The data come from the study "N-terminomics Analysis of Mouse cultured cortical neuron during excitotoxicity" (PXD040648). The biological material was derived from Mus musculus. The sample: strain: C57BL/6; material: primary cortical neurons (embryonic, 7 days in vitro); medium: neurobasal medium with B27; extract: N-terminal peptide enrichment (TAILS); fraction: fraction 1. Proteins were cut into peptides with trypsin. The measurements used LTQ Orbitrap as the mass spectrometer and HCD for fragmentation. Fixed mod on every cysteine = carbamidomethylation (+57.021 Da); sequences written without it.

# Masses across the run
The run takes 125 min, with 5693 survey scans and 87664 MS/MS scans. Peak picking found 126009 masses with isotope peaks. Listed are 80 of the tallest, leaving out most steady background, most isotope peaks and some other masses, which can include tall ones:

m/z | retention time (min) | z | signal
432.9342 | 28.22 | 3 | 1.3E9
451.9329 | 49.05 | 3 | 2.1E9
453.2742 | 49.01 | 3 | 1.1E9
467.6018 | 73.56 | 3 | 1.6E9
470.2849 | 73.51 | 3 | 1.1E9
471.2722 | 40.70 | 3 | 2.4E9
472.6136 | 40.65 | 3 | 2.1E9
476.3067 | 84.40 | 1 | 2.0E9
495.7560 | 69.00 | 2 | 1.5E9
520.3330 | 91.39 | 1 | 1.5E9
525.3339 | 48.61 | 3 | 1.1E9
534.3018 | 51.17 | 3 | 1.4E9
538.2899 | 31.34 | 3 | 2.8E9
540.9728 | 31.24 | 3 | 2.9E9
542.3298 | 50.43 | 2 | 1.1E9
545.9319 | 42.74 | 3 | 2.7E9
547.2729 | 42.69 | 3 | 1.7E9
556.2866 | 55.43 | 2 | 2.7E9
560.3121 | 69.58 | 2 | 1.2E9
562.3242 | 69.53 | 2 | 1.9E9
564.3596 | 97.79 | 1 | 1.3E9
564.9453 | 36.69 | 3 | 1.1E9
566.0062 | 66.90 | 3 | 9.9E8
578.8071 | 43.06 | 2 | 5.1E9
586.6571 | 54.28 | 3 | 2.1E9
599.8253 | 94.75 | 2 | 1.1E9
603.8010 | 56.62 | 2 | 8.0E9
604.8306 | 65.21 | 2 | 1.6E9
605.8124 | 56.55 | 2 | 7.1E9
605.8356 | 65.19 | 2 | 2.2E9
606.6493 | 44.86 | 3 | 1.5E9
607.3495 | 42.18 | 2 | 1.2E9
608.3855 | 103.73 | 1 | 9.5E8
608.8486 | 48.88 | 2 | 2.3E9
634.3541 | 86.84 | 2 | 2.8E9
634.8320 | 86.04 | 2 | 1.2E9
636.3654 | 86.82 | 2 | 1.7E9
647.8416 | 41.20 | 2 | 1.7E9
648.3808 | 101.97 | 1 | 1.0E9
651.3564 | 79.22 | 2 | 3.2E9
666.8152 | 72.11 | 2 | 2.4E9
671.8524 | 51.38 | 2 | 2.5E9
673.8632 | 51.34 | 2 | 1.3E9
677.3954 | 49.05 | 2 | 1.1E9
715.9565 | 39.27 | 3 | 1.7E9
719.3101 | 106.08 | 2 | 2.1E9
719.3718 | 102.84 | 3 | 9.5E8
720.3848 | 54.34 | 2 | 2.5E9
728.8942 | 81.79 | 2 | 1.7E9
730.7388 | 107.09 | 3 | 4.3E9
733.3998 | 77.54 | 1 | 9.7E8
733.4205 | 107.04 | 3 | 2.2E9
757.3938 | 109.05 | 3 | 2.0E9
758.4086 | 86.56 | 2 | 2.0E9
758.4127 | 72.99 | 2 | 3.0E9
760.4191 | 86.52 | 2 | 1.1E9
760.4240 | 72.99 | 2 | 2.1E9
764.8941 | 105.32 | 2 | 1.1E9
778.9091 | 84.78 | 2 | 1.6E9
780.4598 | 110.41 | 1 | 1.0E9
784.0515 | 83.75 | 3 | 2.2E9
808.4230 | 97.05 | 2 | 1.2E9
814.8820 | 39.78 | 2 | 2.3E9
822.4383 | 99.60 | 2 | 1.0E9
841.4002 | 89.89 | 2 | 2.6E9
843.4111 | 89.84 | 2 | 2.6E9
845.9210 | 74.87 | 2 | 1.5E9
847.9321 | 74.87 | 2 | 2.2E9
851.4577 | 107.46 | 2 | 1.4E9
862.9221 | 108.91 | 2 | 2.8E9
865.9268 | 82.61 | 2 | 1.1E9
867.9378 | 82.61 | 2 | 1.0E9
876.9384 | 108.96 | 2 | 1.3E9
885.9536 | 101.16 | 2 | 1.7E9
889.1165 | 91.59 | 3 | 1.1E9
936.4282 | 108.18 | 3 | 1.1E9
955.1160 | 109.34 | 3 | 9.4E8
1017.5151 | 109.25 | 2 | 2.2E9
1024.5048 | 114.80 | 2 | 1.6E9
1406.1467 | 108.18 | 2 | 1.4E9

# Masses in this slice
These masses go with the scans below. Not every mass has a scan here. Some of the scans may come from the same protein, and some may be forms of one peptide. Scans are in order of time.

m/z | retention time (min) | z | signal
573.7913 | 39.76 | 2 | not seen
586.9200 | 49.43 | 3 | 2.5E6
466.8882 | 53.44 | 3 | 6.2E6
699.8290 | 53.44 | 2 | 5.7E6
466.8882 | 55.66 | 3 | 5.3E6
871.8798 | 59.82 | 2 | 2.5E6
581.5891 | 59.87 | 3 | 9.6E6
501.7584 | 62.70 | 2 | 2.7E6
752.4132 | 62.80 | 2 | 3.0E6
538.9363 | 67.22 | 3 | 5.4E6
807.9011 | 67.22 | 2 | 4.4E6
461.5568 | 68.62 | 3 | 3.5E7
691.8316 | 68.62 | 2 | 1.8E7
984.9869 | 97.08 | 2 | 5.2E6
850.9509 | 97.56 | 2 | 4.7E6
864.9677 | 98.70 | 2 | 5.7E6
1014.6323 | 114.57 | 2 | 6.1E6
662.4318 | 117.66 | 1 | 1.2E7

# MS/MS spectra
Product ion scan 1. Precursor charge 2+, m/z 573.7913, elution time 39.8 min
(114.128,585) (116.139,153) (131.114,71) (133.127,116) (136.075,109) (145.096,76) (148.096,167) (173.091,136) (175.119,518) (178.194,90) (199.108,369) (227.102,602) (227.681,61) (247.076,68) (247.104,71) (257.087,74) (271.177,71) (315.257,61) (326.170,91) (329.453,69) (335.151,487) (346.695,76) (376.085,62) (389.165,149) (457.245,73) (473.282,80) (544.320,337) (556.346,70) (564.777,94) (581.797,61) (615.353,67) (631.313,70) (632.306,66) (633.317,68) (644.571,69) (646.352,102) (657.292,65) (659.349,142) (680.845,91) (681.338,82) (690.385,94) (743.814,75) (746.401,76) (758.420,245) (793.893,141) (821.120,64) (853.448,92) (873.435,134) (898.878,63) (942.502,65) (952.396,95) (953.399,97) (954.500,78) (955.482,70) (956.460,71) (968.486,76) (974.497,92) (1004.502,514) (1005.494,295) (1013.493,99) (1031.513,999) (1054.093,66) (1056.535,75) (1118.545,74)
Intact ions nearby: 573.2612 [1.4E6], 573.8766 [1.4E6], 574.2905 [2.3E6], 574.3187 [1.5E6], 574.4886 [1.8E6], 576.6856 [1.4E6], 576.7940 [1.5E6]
Assigned peaks: 175.12 is y1; 473.28 is y4; 544.32 is y5; 659.35 is y6; 758.42 is y7; 873.44 is y8; 974.50 is y9; 1031.51 is y10; 173.09 is b2; 389.17 is b4; 271.18 is y2-NH3; 1013.49 is y10-H2O; 145.10 is a2; 564.78 is precursor-H2O^2
Peptide call: [Dimethyl]-SGTDVDAANLR 0.90
Protein: Caspase-3 (Casp3, P70677)

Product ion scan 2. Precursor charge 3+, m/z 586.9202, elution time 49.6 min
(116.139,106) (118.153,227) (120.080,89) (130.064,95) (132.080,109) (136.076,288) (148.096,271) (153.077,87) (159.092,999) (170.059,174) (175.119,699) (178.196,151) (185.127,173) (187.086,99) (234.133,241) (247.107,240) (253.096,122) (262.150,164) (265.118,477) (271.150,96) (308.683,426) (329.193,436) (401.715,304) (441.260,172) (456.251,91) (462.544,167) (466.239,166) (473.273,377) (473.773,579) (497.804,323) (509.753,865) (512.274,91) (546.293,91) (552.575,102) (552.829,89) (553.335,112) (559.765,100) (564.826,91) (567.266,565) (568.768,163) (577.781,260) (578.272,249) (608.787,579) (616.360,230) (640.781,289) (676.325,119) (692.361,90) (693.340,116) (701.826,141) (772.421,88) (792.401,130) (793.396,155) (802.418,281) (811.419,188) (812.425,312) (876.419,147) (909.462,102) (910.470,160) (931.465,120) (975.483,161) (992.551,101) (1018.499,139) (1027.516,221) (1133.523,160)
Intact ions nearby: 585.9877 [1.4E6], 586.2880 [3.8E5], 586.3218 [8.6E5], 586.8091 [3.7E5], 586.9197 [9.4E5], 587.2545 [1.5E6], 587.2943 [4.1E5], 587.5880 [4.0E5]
Assigned peaks: 175.12 is y1; 329.19 is y3; 616.36 is y5; 308.68 is y5^2; 802.42 is y7; 401.72 is y7^2; 931.47 is y8; 466.24 is y8^2; 1018.50 is y9; 509.75 is y9^2; 1133.52 is y10; 567.27 is y10^2; 640.78 is y11^2; 608.79 is y11-CH4SO^2; 265.12 is a2; 136.08 is imm. Y; 159.09 is imm. W
Peptide call: EYWM[Oxidation]DSEGEMK[Dimethyl]PGR 0.85
Protein: Activated RNA polymerase II transcriptional coactivator p15 (Sub1, P11031)

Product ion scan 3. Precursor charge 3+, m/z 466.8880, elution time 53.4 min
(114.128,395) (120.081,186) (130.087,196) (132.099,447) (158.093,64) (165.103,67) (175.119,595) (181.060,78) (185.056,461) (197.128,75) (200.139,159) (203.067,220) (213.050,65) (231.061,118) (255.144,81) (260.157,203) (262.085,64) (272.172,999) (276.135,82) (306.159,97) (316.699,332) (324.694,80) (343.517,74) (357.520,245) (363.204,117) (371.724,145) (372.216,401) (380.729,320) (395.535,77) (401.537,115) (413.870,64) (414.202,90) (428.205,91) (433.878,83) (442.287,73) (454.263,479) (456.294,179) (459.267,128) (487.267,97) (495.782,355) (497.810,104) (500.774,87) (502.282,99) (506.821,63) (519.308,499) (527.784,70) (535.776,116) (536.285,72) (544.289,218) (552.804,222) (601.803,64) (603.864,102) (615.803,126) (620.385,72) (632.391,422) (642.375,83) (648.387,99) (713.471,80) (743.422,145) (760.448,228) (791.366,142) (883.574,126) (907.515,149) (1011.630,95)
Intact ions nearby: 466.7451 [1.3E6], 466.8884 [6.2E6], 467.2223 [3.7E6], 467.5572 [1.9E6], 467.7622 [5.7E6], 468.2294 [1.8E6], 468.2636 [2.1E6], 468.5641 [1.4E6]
Assigned peaks: 175.12 is y1; 306.16 is y2; 519.31 is y4; 260.16 is y4^2; 632.39 is y5; 316.70 is y5^2; 760.45 is y6; 380.73 is y6^2; 907.52 is y7; 454.26 is y7^2; 527.78 is y8^2; 231.06 is b2; 158.09 is y1-NH3; 502.28 is y4-NH3; 743.42 is y6-NH3; 372.22 is y6-NH3^2; 495.78 is y8-CH4SO^2; 213.05 is b2-H2O; 203.07 is a2; 262.09 is internal-NM[Oxidation]; 276.14 is internal-FQ; 120.08 is imm. F
Peptide call: DDNM[Oxidation]FQIGK[Dimethyl]MR 0.90
Protein: Activated RNA polymerase II transcriptional coactivator p15 (Sub1, P11031)

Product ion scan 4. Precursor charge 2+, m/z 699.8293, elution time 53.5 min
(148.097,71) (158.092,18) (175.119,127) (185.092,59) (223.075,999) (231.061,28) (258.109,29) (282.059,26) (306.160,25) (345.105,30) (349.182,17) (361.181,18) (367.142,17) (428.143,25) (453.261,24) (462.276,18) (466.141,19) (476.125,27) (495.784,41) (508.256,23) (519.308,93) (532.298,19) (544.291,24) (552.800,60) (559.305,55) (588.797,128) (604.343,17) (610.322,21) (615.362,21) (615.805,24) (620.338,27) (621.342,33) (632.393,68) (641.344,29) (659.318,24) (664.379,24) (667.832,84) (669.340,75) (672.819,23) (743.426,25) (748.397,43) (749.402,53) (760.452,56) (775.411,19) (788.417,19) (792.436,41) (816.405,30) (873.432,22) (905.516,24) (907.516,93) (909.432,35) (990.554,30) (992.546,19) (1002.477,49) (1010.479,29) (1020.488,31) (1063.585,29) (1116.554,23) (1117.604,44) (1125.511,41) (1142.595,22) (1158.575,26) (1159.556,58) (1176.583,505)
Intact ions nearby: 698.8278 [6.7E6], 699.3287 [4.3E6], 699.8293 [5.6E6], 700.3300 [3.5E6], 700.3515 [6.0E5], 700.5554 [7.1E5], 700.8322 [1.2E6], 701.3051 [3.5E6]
The same neutral mass as scan 3, at another charge and at about the same time. Shared peaks include scan 3's b2, y1, y2, y4, y5, y6 and y7.
Assigned peaks: 175.12 is y1; 306.16 is y2; 519.31 is y4; 632.39 is y5; 760.45 is y6; 907.52 is y7; 231.06 is b2; 345.11 is b3; 158.09 is y1-NH3; 615.36 is y5-NH3; 743.43 is y6-NH3; 990.55 is y8-CH4SO; 428.14 is b4-CH4SO; 667.83 is precursor-CH4SO^2
Peptide call: DDNM[Oxidation]FQIGK[Dimethyl]MR 0.90
Protein: Activated RNA polymerase II transcriptional coactivator p15 (Sub1, P11031)

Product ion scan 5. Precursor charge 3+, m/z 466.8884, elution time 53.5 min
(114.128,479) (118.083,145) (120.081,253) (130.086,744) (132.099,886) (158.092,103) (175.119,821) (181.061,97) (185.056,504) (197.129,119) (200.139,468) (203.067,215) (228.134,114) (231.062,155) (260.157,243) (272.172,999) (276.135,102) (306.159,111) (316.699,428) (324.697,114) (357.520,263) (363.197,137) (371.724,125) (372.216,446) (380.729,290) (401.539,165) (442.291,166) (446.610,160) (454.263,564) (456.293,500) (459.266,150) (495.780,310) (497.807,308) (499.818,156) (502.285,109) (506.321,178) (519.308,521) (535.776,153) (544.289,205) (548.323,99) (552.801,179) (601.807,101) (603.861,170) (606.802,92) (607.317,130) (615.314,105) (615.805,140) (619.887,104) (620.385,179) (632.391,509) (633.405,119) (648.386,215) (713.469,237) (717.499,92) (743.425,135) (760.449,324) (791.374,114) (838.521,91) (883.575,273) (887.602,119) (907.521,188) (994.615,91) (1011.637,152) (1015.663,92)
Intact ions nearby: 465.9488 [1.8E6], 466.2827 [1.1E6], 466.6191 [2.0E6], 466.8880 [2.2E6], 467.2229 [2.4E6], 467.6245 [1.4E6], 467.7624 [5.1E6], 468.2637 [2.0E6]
Same neutral mass as scan 4, at another charge and at about the same time. The peaks in common include scan 4's b2, y1, y2, y4, y5, y6 and y7.
Assigned peaks: 175.12 is y1; 306.16 is y2; 519.31 is y4; 260.16 is y4^2; 632.39 is y5; 316.70 is y5^2; 760.45 is y6; 380.73 is y6^2; 907.52 is y7; 454.26 is y7^2; 231.06 is b2; 158.09 is y1-NH3; 502.29 is y4-NH3; 743.43 is y6-NH3; 372.22 is y6-NH3^2; 203.07 is a2; 120.08 is imm. F
Peptide call: DDNM[Oxidation]FQIGK[Dimethyl]MR 0.90
Protein: Activated RNA polymerase II transcriptional coactivator p15 (Sub1, P11031)

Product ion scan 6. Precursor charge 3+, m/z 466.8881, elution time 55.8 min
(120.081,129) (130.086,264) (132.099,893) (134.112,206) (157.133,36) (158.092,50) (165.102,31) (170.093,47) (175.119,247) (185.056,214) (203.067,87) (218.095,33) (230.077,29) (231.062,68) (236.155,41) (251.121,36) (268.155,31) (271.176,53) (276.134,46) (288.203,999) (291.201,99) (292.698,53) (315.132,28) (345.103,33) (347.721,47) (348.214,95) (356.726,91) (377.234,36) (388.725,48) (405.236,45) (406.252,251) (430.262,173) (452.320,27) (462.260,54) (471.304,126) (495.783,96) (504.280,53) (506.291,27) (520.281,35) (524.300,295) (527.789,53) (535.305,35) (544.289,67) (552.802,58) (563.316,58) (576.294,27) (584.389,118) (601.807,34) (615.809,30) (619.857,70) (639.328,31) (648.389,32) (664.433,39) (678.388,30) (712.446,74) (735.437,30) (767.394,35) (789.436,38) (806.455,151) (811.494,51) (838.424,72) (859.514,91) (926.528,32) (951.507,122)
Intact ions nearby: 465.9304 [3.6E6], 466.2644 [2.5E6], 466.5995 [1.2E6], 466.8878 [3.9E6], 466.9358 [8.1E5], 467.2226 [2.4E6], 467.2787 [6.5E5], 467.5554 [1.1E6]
Assigned peaks: 175.12 is y1; 535.31 is y4; 268.16 is y4^2; 648.39 is y5; 388.73 is y6^2; 462.26 is y7^2; 527.79 is y8^2; 231.06 is b2; 345.10 is b3; 158.09 is y1-NH3; 471.30 is y4-CH4SO; 236.16 is y4-CH4SO^2; 584.39 is y5-CH4SO; 712.45 is y6-CH4SO; 356.73 is y6-CH4SO^2; 859.51 is y7-CH4SO; 430.26 is y7-CH4SO^2; 495.78 is y8-CH4SO^2; 576.29 is y9-NH3^2; 203.07 is a2; 120.08 is imm. F
Peptide call: DDNMFQIGK[Dimethyl]M[Oxidation]R 0.40
Protein: Activated RNA polymerase II transcriptional coactivator p15 (Sub1, P11031), if the peptide is right

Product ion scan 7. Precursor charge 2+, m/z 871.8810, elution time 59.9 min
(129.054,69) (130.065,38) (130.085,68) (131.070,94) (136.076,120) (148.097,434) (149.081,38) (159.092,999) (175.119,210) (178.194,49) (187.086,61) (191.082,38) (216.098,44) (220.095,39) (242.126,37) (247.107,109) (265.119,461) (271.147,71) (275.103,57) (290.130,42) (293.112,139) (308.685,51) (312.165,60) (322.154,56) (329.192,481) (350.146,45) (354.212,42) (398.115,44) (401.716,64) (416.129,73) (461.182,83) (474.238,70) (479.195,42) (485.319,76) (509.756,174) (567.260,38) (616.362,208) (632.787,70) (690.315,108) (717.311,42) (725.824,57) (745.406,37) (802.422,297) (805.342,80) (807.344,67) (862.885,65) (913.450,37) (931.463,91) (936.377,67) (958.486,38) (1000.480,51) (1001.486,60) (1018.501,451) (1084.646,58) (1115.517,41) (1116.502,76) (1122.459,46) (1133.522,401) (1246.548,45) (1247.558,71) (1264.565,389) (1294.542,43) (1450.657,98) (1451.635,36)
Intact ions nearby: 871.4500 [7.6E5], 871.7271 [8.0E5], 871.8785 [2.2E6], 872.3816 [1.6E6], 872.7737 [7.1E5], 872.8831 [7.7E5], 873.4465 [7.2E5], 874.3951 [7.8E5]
Compared with scan 2, this peptide measures about 15.99 Da lighter. Shared peaks include that scan's y5, y7, y7^2, y8, y9, y9^2, y10 and y10^2. Moved by the same mass, divided by the ion's charge: scan 2's y11^2 to 632.79.
Assigned peaks: 175.12 is y1; 329.19 is y3; 485.32 is y4; 616.36 is y5; 745.41 is y6; 802.42 is y7; 401.72 is y7^2; 931.46 is y8; 1018.50 is y9; 509.76 is y9^2; 1133.52 is y10; 567.26 is y10^2; 1264.57 is y11; 632.79 is y11^2; 1450.66 is y12; 725.82 is y12^2; 807.34 is y13^2; 293.11 is b2; 479.20 is b3; 312.17 is y3-NH3; 913.45 is y8-H2O; 1000.48 is y9-H2O; 1001.49 is y9-NH3; 1115.52 is y10-H2O; 1116.50 is y10-NH3; 1246.55 is y11-H2O; 1247.56 is y11-NH3; 717.31 is y12-NH3^2; 275.10 is b2-H2O; 461.18 is b3-H2O; 265.12 is a2; 862.89 is precursor-H2O^2; 474.24 is internal-GEMK[Dimethyl]; 136.08 is imm. Y; 159.09 is imm. W
Peptide call: EYWMDSEGEMK[Dimethyl]PGR 0.90
Protein: Activated RNA polymerase II transcriptional coactivator p15 (Sub1, P11031)

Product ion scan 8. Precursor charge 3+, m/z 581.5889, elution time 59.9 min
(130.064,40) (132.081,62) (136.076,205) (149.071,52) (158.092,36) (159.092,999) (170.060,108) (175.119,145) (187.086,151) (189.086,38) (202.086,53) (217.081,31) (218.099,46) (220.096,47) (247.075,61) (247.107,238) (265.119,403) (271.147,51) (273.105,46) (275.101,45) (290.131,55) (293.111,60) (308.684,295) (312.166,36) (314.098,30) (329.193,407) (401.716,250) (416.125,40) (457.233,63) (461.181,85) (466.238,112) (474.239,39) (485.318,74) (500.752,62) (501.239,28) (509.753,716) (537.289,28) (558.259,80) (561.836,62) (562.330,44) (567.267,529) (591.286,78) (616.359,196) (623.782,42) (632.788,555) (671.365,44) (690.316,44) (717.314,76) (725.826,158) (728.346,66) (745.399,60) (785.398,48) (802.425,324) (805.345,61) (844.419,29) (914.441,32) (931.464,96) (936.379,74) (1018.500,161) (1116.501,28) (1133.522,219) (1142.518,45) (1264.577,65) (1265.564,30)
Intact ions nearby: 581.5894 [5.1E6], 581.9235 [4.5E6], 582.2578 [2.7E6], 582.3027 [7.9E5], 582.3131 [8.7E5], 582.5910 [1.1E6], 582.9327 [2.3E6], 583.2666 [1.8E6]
Same neutral mass as scan 7, in a different charge state and at about the same time. Shared peaks include that scan's y8, y9, y9^2, y10, y10^2, y11, y11^2 and y12^2.
Assigned peaks: 175.12 is y1; 329.19 is y3; 485.32 is y4; 616.36 is y5; 308.68 is y5^2; 745.40 is y6; 802.43 is y7; 401.72 is y7^2; 931.46 is y8; 466.24 is y8^2; 1018.50 is y9; 509.75 is y9^2; 1133.52 is y10; 567.27 is y10^2; 1264.58 is y11; 632.79 is y11^2; 725.83 is y12^2; 293.11 is b2; 158.09 is y1-NH3; 312.17 is y3-NH3; 785.40 is y7-NH3; 914.44 is y8-NH3; 457.23 is y8-H2O^2; 500.75 is y9-H2O^2; 501.24 is y9-NH3^2; 1116.50 is y10-NH3; 558.26 is y10-H2O^2; 623.78 is y11-H2O^2; 717.31 is y12-NH3^2; 275.10 is b2-H2O; 461.18 is b3-H2O; 265.12 is a2; 189.09 is internal-SE-CO; 217.08 is internal-SE; 247.08 is internal-MD; 474.24 is internal-GEMK[Dimethyl]; 136.08 is imm. Y; 159.09 is imm. W
Peptide call: EYWMDSEGEMK[Dimethyl]PGR 0.90
Protein: Activated RNA polymerase II transcriptional coactivator p15 (Sub1, P11031)

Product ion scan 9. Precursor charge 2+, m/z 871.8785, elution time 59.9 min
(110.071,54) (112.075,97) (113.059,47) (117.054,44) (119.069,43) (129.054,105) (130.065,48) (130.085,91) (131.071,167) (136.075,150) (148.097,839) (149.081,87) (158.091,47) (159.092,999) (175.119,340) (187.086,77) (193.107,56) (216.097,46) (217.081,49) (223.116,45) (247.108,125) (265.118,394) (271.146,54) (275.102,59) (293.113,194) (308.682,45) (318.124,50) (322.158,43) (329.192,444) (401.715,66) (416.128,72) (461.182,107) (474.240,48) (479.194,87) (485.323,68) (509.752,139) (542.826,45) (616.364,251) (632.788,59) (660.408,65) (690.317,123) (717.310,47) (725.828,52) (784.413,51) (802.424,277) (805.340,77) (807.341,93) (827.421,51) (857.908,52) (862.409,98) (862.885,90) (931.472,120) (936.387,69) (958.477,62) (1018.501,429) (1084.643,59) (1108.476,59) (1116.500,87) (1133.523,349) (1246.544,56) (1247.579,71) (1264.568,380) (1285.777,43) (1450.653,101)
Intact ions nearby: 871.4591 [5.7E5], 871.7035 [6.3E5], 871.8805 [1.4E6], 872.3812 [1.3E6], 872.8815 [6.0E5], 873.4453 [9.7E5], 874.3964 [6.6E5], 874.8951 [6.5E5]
The same neutral mass as scan 8, in a different charge state and at about the same time. The peaks in common include scan 8's y7^2, y8, y9, y9^2, y10, y11, y11^2 and y12^2.
Assigned peaks: 175.12 is y1; 329.19 is y3; 485.32 is y4; 616.36 is y5; 802.42 is y7; 401.72 is y7^2; 931.47 is y8; 1018.50 is y9; 509.75 is y9^2; 1133.52 is y10; 1264.57 is y11; 632.79 is y11^2; 1450.65 is y12; 725.83 is y12^2; 293.11 is b2; 479.19 is b3; 158.09 is y1-NH3; 784.41 is y7-H2O; 1116.50 is y10-NH3; 1246.54 is y11-H2O; 717.31 is y12-NH3^2; 275.10 is b2-H2O; 461.18 is b3-H2O; 265.12 is a2; 862.89 is precursor-H2O^2; 217.08 is internal-SE; 474.24 is internal-GEMK[Dimethyl]; 136.08 is imm. Y; 159.09 is imm. W
Peptide call: EYWMDSEGEMK[Dimethyl]PGR 0.90
Protein: Activated RNA polymerase II transcriptional coactivator p15 (Sub1, P11031)

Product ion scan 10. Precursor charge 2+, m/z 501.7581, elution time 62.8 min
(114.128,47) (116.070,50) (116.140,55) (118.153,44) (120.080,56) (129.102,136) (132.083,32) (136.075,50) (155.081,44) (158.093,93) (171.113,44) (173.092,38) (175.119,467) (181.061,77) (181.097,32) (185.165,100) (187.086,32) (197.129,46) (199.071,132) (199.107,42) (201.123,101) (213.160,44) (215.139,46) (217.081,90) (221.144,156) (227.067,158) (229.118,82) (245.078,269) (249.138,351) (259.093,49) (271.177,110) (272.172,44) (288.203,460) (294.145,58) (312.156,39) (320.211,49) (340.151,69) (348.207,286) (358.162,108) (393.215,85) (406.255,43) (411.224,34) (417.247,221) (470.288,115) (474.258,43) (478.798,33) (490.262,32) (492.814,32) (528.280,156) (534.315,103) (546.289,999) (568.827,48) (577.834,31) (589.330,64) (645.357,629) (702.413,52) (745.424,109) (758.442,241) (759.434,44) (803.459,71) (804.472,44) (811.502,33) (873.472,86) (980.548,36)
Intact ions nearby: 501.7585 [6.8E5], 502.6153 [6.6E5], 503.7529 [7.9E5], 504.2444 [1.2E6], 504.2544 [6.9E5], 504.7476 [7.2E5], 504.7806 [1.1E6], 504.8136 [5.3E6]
Assigned peaks: 175.12 is y1; 288.20 is y2; 417.25 is y3; 546.29 is y4; 645.36 is y5; 758.44 is y6; 873.47 is y7; 245.08 is b2; 358.16 is b3; 158.09 is y1-NH3; 271.18 is y2-NH3; 528.28 is y4-H2O; 227.07 is b2-H2O; 340.15 is b3-H2O; 217.08 is a2; 185.17 is internal-LV-CO; 201.12 is internal-DL-CO; 213.16 is internal-LV; 229.12 is internal-DL; 259.09 is internal-EE
Peptide call: EDLVEEIR 0.99
Protein: Histidine--tRNA ligase, cytoplasmic (Hars1, Q61035)

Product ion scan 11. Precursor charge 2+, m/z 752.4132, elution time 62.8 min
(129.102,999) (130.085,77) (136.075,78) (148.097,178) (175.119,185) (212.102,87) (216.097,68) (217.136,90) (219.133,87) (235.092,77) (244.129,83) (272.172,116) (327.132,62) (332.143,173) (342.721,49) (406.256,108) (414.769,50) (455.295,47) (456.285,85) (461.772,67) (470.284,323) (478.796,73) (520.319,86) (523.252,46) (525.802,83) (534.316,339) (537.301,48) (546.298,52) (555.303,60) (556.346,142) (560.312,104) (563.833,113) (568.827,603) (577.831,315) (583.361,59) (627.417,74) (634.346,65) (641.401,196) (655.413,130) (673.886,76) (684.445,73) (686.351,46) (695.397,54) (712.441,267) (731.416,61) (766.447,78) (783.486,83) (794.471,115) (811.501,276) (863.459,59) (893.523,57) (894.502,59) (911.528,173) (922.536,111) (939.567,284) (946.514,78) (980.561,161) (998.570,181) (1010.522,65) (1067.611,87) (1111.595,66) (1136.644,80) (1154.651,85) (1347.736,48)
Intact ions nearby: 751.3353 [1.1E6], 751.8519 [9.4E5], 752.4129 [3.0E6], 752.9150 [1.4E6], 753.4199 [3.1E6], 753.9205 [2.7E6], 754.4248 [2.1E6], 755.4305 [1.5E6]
Assigned peaks: 219.13 is y2; 1347.74 is y12; 244.13 is b2; 641.40 is b5; 712.44 is b6; 811.50 is b7; 406.26 is b7^2; 939.57 is b8; 470.28 is b8^2; 1067.61 is b9; 534.32 is b9^2; 1154.65 is b10; 577.83 is b10^2; 695.40 is b6-NH3; 794.47 is b7-NH3; 922.54 is b8-NH3; 461.77 is b8-NH3^2; 525.80 is b9-NH3^2; 1136.64 is b10-H2O; 568.83 is b10-H2O^2; 634.35 is b11-H2O^2; 129.10 is a1; 684.45 is a6; 216.10 is internal-QS; 455.30 is internal-QK[Dimethyl]AV
Peptide call: [Dimethyl]-QSLQK[Dimethyl]AVQQSMLS 0.90
Protein: Tax1-binding protein 3 (Tax1bp3, Q9DBG9)

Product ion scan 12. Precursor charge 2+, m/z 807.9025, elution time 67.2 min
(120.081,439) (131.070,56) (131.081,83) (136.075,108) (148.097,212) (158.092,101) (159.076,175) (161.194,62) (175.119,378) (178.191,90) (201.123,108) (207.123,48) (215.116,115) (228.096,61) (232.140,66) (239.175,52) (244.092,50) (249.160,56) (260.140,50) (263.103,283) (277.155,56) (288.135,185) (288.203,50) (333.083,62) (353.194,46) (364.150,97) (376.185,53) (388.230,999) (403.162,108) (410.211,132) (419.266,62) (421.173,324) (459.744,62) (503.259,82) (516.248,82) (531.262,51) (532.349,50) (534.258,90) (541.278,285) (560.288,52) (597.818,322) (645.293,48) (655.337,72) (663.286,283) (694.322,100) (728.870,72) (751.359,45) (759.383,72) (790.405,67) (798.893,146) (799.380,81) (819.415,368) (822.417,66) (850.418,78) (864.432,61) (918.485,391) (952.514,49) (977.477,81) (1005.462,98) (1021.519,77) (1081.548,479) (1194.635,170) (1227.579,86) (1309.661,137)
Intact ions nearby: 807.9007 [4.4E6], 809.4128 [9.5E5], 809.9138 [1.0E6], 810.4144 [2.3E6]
Assigned peaks: 175.12 is y1; 232.14 is y2; 388.23 is y4; 503.26 is y5; 663.29 is y6; 819.42 is y7; 410.21 is y7^2; 918.49 is y8; 459.74 is y8^2; 1081.55 is y9; 541.28 is y9^2; 1194.64 is y10; 597.82 is y10^2; 1309.66 is y11; 655.34 is y11^2; 728.87 is y12^2; 159.08 is b2; 421.17 is b4; 534.26 is b5; 952.51 is b8; 1227.58 is b10; 158.09 is y1-NH3; 215.12 is y2-NH3; 288.14 is b3-H2O; 403.16 is b4-H2O; 516.25 is b5-H2O; 131.08 is a2; 798.89 is precursor-H2O^2; 799.38 is precursor-NH3^2; 249.16 is internal-IY-CO; 263.10 is internal-FD; 277.16 is internal-IY; 364.15 is internal-TFD; 376.19 is internal-FDI; 419.27 is internal-YVK[Dimethyl]; 531.26 is internal-VK[Dimethyl]CD; 532.35 is internal-IYVK[Dimethyl]; 120.08 is imm. F; 136.08 is imm. Y
Peptide call: GTFDIYVK[Dimethyl]CDGVGR 0.90
Protein: cAMP-dependent protein kinase type II-beta regulatory subunit (Prkar2b, P31324)

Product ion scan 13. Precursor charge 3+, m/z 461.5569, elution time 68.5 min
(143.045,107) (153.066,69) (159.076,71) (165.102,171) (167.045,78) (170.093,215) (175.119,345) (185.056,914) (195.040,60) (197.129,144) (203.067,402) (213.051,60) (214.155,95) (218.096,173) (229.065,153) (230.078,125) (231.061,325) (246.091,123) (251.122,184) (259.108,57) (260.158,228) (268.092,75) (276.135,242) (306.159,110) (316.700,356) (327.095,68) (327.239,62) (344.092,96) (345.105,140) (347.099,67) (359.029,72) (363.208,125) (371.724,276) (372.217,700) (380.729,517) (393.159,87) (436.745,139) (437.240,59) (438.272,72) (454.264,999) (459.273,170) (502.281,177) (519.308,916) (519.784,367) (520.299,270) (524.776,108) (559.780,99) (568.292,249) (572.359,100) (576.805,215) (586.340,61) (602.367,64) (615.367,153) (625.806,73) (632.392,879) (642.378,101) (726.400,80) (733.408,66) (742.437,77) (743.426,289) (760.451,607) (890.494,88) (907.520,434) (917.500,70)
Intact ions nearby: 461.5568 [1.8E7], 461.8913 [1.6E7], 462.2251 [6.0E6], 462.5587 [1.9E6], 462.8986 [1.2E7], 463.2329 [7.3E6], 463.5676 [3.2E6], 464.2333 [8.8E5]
Compared with scan 3, this peptide measures about 15.99 Da lighter. Recurring here: scan 3's y4, y4^2, y5, y5^2, y6, y6^2, y7 and y7^2. Moved by the same mass, divided by the ion's charge: that scan's y8^2 to 519.78.
Assigned peaks: 175.12 is y1; 306.16 is y2; 519.31 is y4; 260.16 is y4^2; 632.39 is y5; 316.70 is y5^2; 760.45 is y6; 380.73 is y6^2; 907.52 is y7; 454.26 is y7^2; 519.78 is y8^2; 576.81 is y9^2; 231.06 is b2; 345.11 is b3; 502.28 is y4-NH3; 615.37 is y5-NH3; 743.43 is y6-NH3; 372.22 is y6-NH3^2; 890.49 is y7-NH3; 568.29 is y9-NH3^2; 625.81 is y10-NH3^2; 213.05 is b2-H2O; 327.10 is b3-H2O; 203.07 is a2; 214.16 is internal-GK[Dimethyl]; 218.10 is internal-NM-CO; 230.08 is internal-DN; 246.09 is internal-NM; 276.14 is internal-FQ; 327.24 is internal-IGK[Dimethyl]; 393.16 is internal-NMF
Peptide call: DDNMFQIGK[Dimethyl]MR 0.85
Protein: Activated RNA polymerase II transcriptional coactivator p15 (Sub1, P11031)

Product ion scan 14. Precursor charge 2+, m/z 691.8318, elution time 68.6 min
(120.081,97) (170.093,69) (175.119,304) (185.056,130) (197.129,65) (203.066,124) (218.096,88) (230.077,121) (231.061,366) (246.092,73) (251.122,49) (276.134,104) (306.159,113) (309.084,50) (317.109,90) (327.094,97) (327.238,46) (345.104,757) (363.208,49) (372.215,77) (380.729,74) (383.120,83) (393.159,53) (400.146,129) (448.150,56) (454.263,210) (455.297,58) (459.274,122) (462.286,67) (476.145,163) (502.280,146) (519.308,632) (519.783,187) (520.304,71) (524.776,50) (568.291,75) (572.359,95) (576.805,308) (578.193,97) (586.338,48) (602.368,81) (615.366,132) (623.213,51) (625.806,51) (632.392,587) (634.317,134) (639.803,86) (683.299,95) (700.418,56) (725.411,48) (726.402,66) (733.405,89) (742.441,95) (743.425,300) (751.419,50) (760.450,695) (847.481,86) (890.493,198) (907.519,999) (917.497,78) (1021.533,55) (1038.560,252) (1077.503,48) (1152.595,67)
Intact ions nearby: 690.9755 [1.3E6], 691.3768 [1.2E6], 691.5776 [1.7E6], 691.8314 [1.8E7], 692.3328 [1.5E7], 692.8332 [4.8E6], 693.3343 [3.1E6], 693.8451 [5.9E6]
Same neutral mass as scan 13, in a different charge state and at about the same time. Recurring here: that scan's y4, y5, y6, y6^2, y7, y7^2, y8^2 and y9^2.
Assigned peaks: 175.12 is y1; 306.16 is y2; 462.29 is y3; 519.31 is y4; 632.39 is y5; 760.45 is y6; 380.73 is y6^2; 907.52 is y7; 454.26 is y7^2; 1038.56 is y8; 519.78 is y8^2; 1152.60 is y9; 576.81 is y9^2; 634.32 is y10^2; 231.06 is b2; 345.10 is b3; 476.15 is b4; 623.21 is b5; 1077.50 is b9; 502.28 is y4-NH3; 615.37 is y5-NH3; 743.43 is y6-NH3; 372.22 is y6-NH3^2; 890.49 is y7-NH3; 1021.53 is y8-NH3; 568.29 is y9-NH3^2; 625.81 is y10-NH3^2; 327.09 is b3-H2O; 203.07 is a2; 317.11 is a3; 448.15 is a4; 218.10 is internal-NM-CO; 230.08 is internal-DN; 246.09 is internal-NM; 276.13 is internal-FQ; 327.24 is internal-IGK[Dimethyl]; 393.16 is internal-NMF; 455.30 is internal-QIGK[Dimethyl]; 120.08 is imm. F
Peptide call: DDNMFQIGK[Dimethyl]MR 0.90
Protein: Activated RNA polymerase II transcriptional coactivator p15 (Sub1, P11031)

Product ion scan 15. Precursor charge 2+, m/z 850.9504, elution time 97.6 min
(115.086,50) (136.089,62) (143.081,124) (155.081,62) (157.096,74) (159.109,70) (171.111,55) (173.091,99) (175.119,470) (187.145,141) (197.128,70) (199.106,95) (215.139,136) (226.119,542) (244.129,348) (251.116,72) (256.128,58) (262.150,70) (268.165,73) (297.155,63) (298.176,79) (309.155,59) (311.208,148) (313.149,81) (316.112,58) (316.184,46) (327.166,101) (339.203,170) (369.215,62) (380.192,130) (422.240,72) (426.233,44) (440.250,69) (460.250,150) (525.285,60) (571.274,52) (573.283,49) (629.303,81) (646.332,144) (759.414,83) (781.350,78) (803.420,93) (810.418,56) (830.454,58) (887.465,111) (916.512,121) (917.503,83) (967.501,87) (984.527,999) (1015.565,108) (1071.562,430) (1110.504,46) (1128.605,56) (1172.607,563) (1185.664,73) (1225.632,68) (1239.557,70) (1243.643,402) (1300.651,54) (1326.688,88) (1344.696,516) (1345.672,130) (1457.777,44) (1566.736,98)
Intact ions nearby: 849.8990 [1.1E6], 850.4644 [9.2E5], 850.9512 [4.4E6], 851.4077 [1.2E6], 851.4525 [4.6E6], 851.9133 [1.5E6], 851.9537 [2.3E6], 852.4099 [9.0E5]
Assigned peaks: 175.12 is y1; 460.25 is y4; 646.33 is y5; 759.41 is y6; 830.45 is y7; 887.47 is y8; 984.53 is y9; 1071.56 is y10; 1172.61 is y11; 1243.64 is y12; 1344.70 is y13; 1457.78 is y14; 143.08 is b2; 244.13 is b3; 629.30 is y5-NH3; 967.50 is y9-NH3; 1225.63 is y12-H2O; 1326.69 is y13-H2O; 226.12 is b3-H2O; 339.20 is b4-H2O; 440.25 is b5-H2O; 115.09 is a2; 155.08 is internal-PG; 171.11 is internal-GL; 173.09 is internal-AT; 187.15 is internal-TI-CO; 197.13 is internal-TI-H2O; 215.14 is internal-TI; 298.18 is internal-TIT-H2O; 313.15 is internal-SPGA; 316.18 is internal-TIT; 525.29 is internal-PGALW
Peptide call: AATITATSPGALWGLDR 0.99
Protein: cAMP-dependent protein kinase type II-beta regulatory subunit (Prkar2b, P31324)

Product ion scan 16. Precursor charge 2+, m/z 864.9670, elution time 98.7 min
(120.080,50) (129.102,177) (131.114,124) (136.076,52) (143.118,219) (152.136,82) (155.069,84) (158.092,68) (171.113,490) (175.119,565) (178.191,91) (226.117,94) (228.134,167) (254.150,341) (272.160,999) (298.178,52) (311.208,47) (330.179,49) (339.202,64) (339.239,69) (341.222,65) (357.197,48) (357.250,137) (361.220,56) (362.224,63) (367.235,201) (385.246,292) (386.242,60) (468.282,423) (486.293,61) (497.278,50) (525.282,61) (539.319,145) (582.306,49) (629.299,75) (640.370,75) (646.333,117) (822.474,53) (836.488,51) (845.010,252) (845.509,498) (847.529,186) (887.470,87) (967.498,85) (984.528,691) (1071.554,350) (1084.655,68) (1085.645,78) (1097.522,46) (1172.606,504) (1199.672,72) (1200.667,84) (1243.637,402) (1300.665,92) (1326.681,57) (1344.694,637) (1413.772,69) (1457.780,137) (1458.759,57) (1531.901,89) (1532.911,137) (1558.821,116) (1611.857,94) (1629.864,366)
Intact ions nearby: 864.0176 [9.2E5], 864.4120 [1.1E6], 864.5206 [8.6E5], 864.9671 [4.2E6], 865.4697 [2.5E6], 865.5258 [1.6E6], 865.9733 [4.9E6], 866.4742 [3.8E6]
Compared with scan 15, the neutral mass is about 28.03 Da heavier. Shared peaks include scan 15's y5, y8, y9, y10, y11, y12, y13 and y14. Shifted by that mass: that scan's b2 to 171.11, b3 to 272.16.
Assigned peaks: 175.12 is y1; 646.33 is y5; 887.47 is y8; 984.53 is y9; 1071.55 is y10; 1172.61 is y11; 1243.64 is y12; 1344.69 is y13; 1457.78 is y14; 1558.82 is y15; 1629.86 is y16; 171.11 is b2; 272.16 is b3; 385.25 is b4; 486.29 is b5; 158.09 is y1-NH3; 629.30 is y5-NH3; 967.50 is y9-NH3; 1611.86 is y16-H2O; 254.15 is b3-H2O; 367.24 is b4-H2O; 468.28 is b5-H2O; 539.32 is b6-H2O; 640.37 is b7-H2O; 143.12 is a2; 357.25 is a4; 226.12 is internal-PGA; 339.20 is internal-PGAL; 525.28 is internal-PGALW; 582.31 is internal-PGALWG
Peptide call: [Dimethyl]-AATITATSPGALWGLDR 0.90
Protein: cAMP-dependent protein kinase type II-beta regulatory subunit (Prkar2b, P31324)

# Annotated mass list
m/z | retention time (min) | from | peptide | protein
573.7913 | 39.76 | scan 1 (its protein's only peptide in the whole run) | [Dimethyl]-SGTDVDAANLR | Casp3 (rests on one peptide)
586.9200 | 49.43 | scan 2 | EYWM[Oxidation]DSEGEMK[Dimethyl]PGR | Sub1
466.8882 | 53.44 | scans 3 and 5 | DDNM[Oxidation]FQIGK[Dimethyl]MR | Sub1
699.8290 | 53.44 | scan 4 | DDNM[Oxidation]FQIGK[Dimethyl]MR | Sub1
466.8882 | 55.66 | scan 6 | DDNMFQIGK[Dimethyl]M[Oxidation]R (only a guess) | Sub1, if the peptide is right
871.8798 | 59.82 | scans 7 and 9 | EYWMDSEGEMK[Dimethyl]PGR | Sub1
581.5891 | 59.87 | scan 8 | EYWMDSEGEMK[Dimethyl]PGR | Sub1
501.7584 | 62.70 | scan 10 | EDLVEEIR | Hars1
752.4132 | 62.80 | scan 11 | [Dimethyl]-QSLQK[Dimethyl]AVQQSMLS | Tax1bp3
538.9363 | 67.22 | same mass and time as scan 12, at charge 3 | GTFDIYVK[Dimethyl]CDGVGR | Prkar2b
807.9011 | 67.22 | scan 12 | GTFDIYVK[Dimethyl]CDGVGR | Prkar2b
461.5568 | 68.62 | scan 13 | DDNMFQIGK[Dimethyl]MR | Sub1
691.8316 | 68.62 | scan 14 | DDNMFQIGK[Dimethyl]MR | Sub1
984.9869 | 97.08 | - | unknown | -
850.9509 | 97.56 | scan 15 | AATITATSPGALWGLDR | Prkar2b
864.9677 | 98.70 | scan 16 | [Dimethyl]-AATITATSPGALWGLDR | Prkar2b
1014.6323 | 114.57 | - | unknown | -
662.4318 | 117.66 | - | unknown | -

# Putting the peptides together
- Scans 2, 3, 4, 5, 7, 8, 9, 13 and 14: 2 peptides of Activated RNA polymerase II transcriptional coactivator p15 (Sub1, P11031). These scans cover residues 60-70 and 87-100 of its 127 residues. Scan 6 may belong here too.
- Scans 12, 15 and 16: 2 peptides of cAMP-dependent protein kinase type II-beta regulatory subunit (Prkar2b, P31324). These scans cover residues 195-208 and 231-247 of its 416 residues.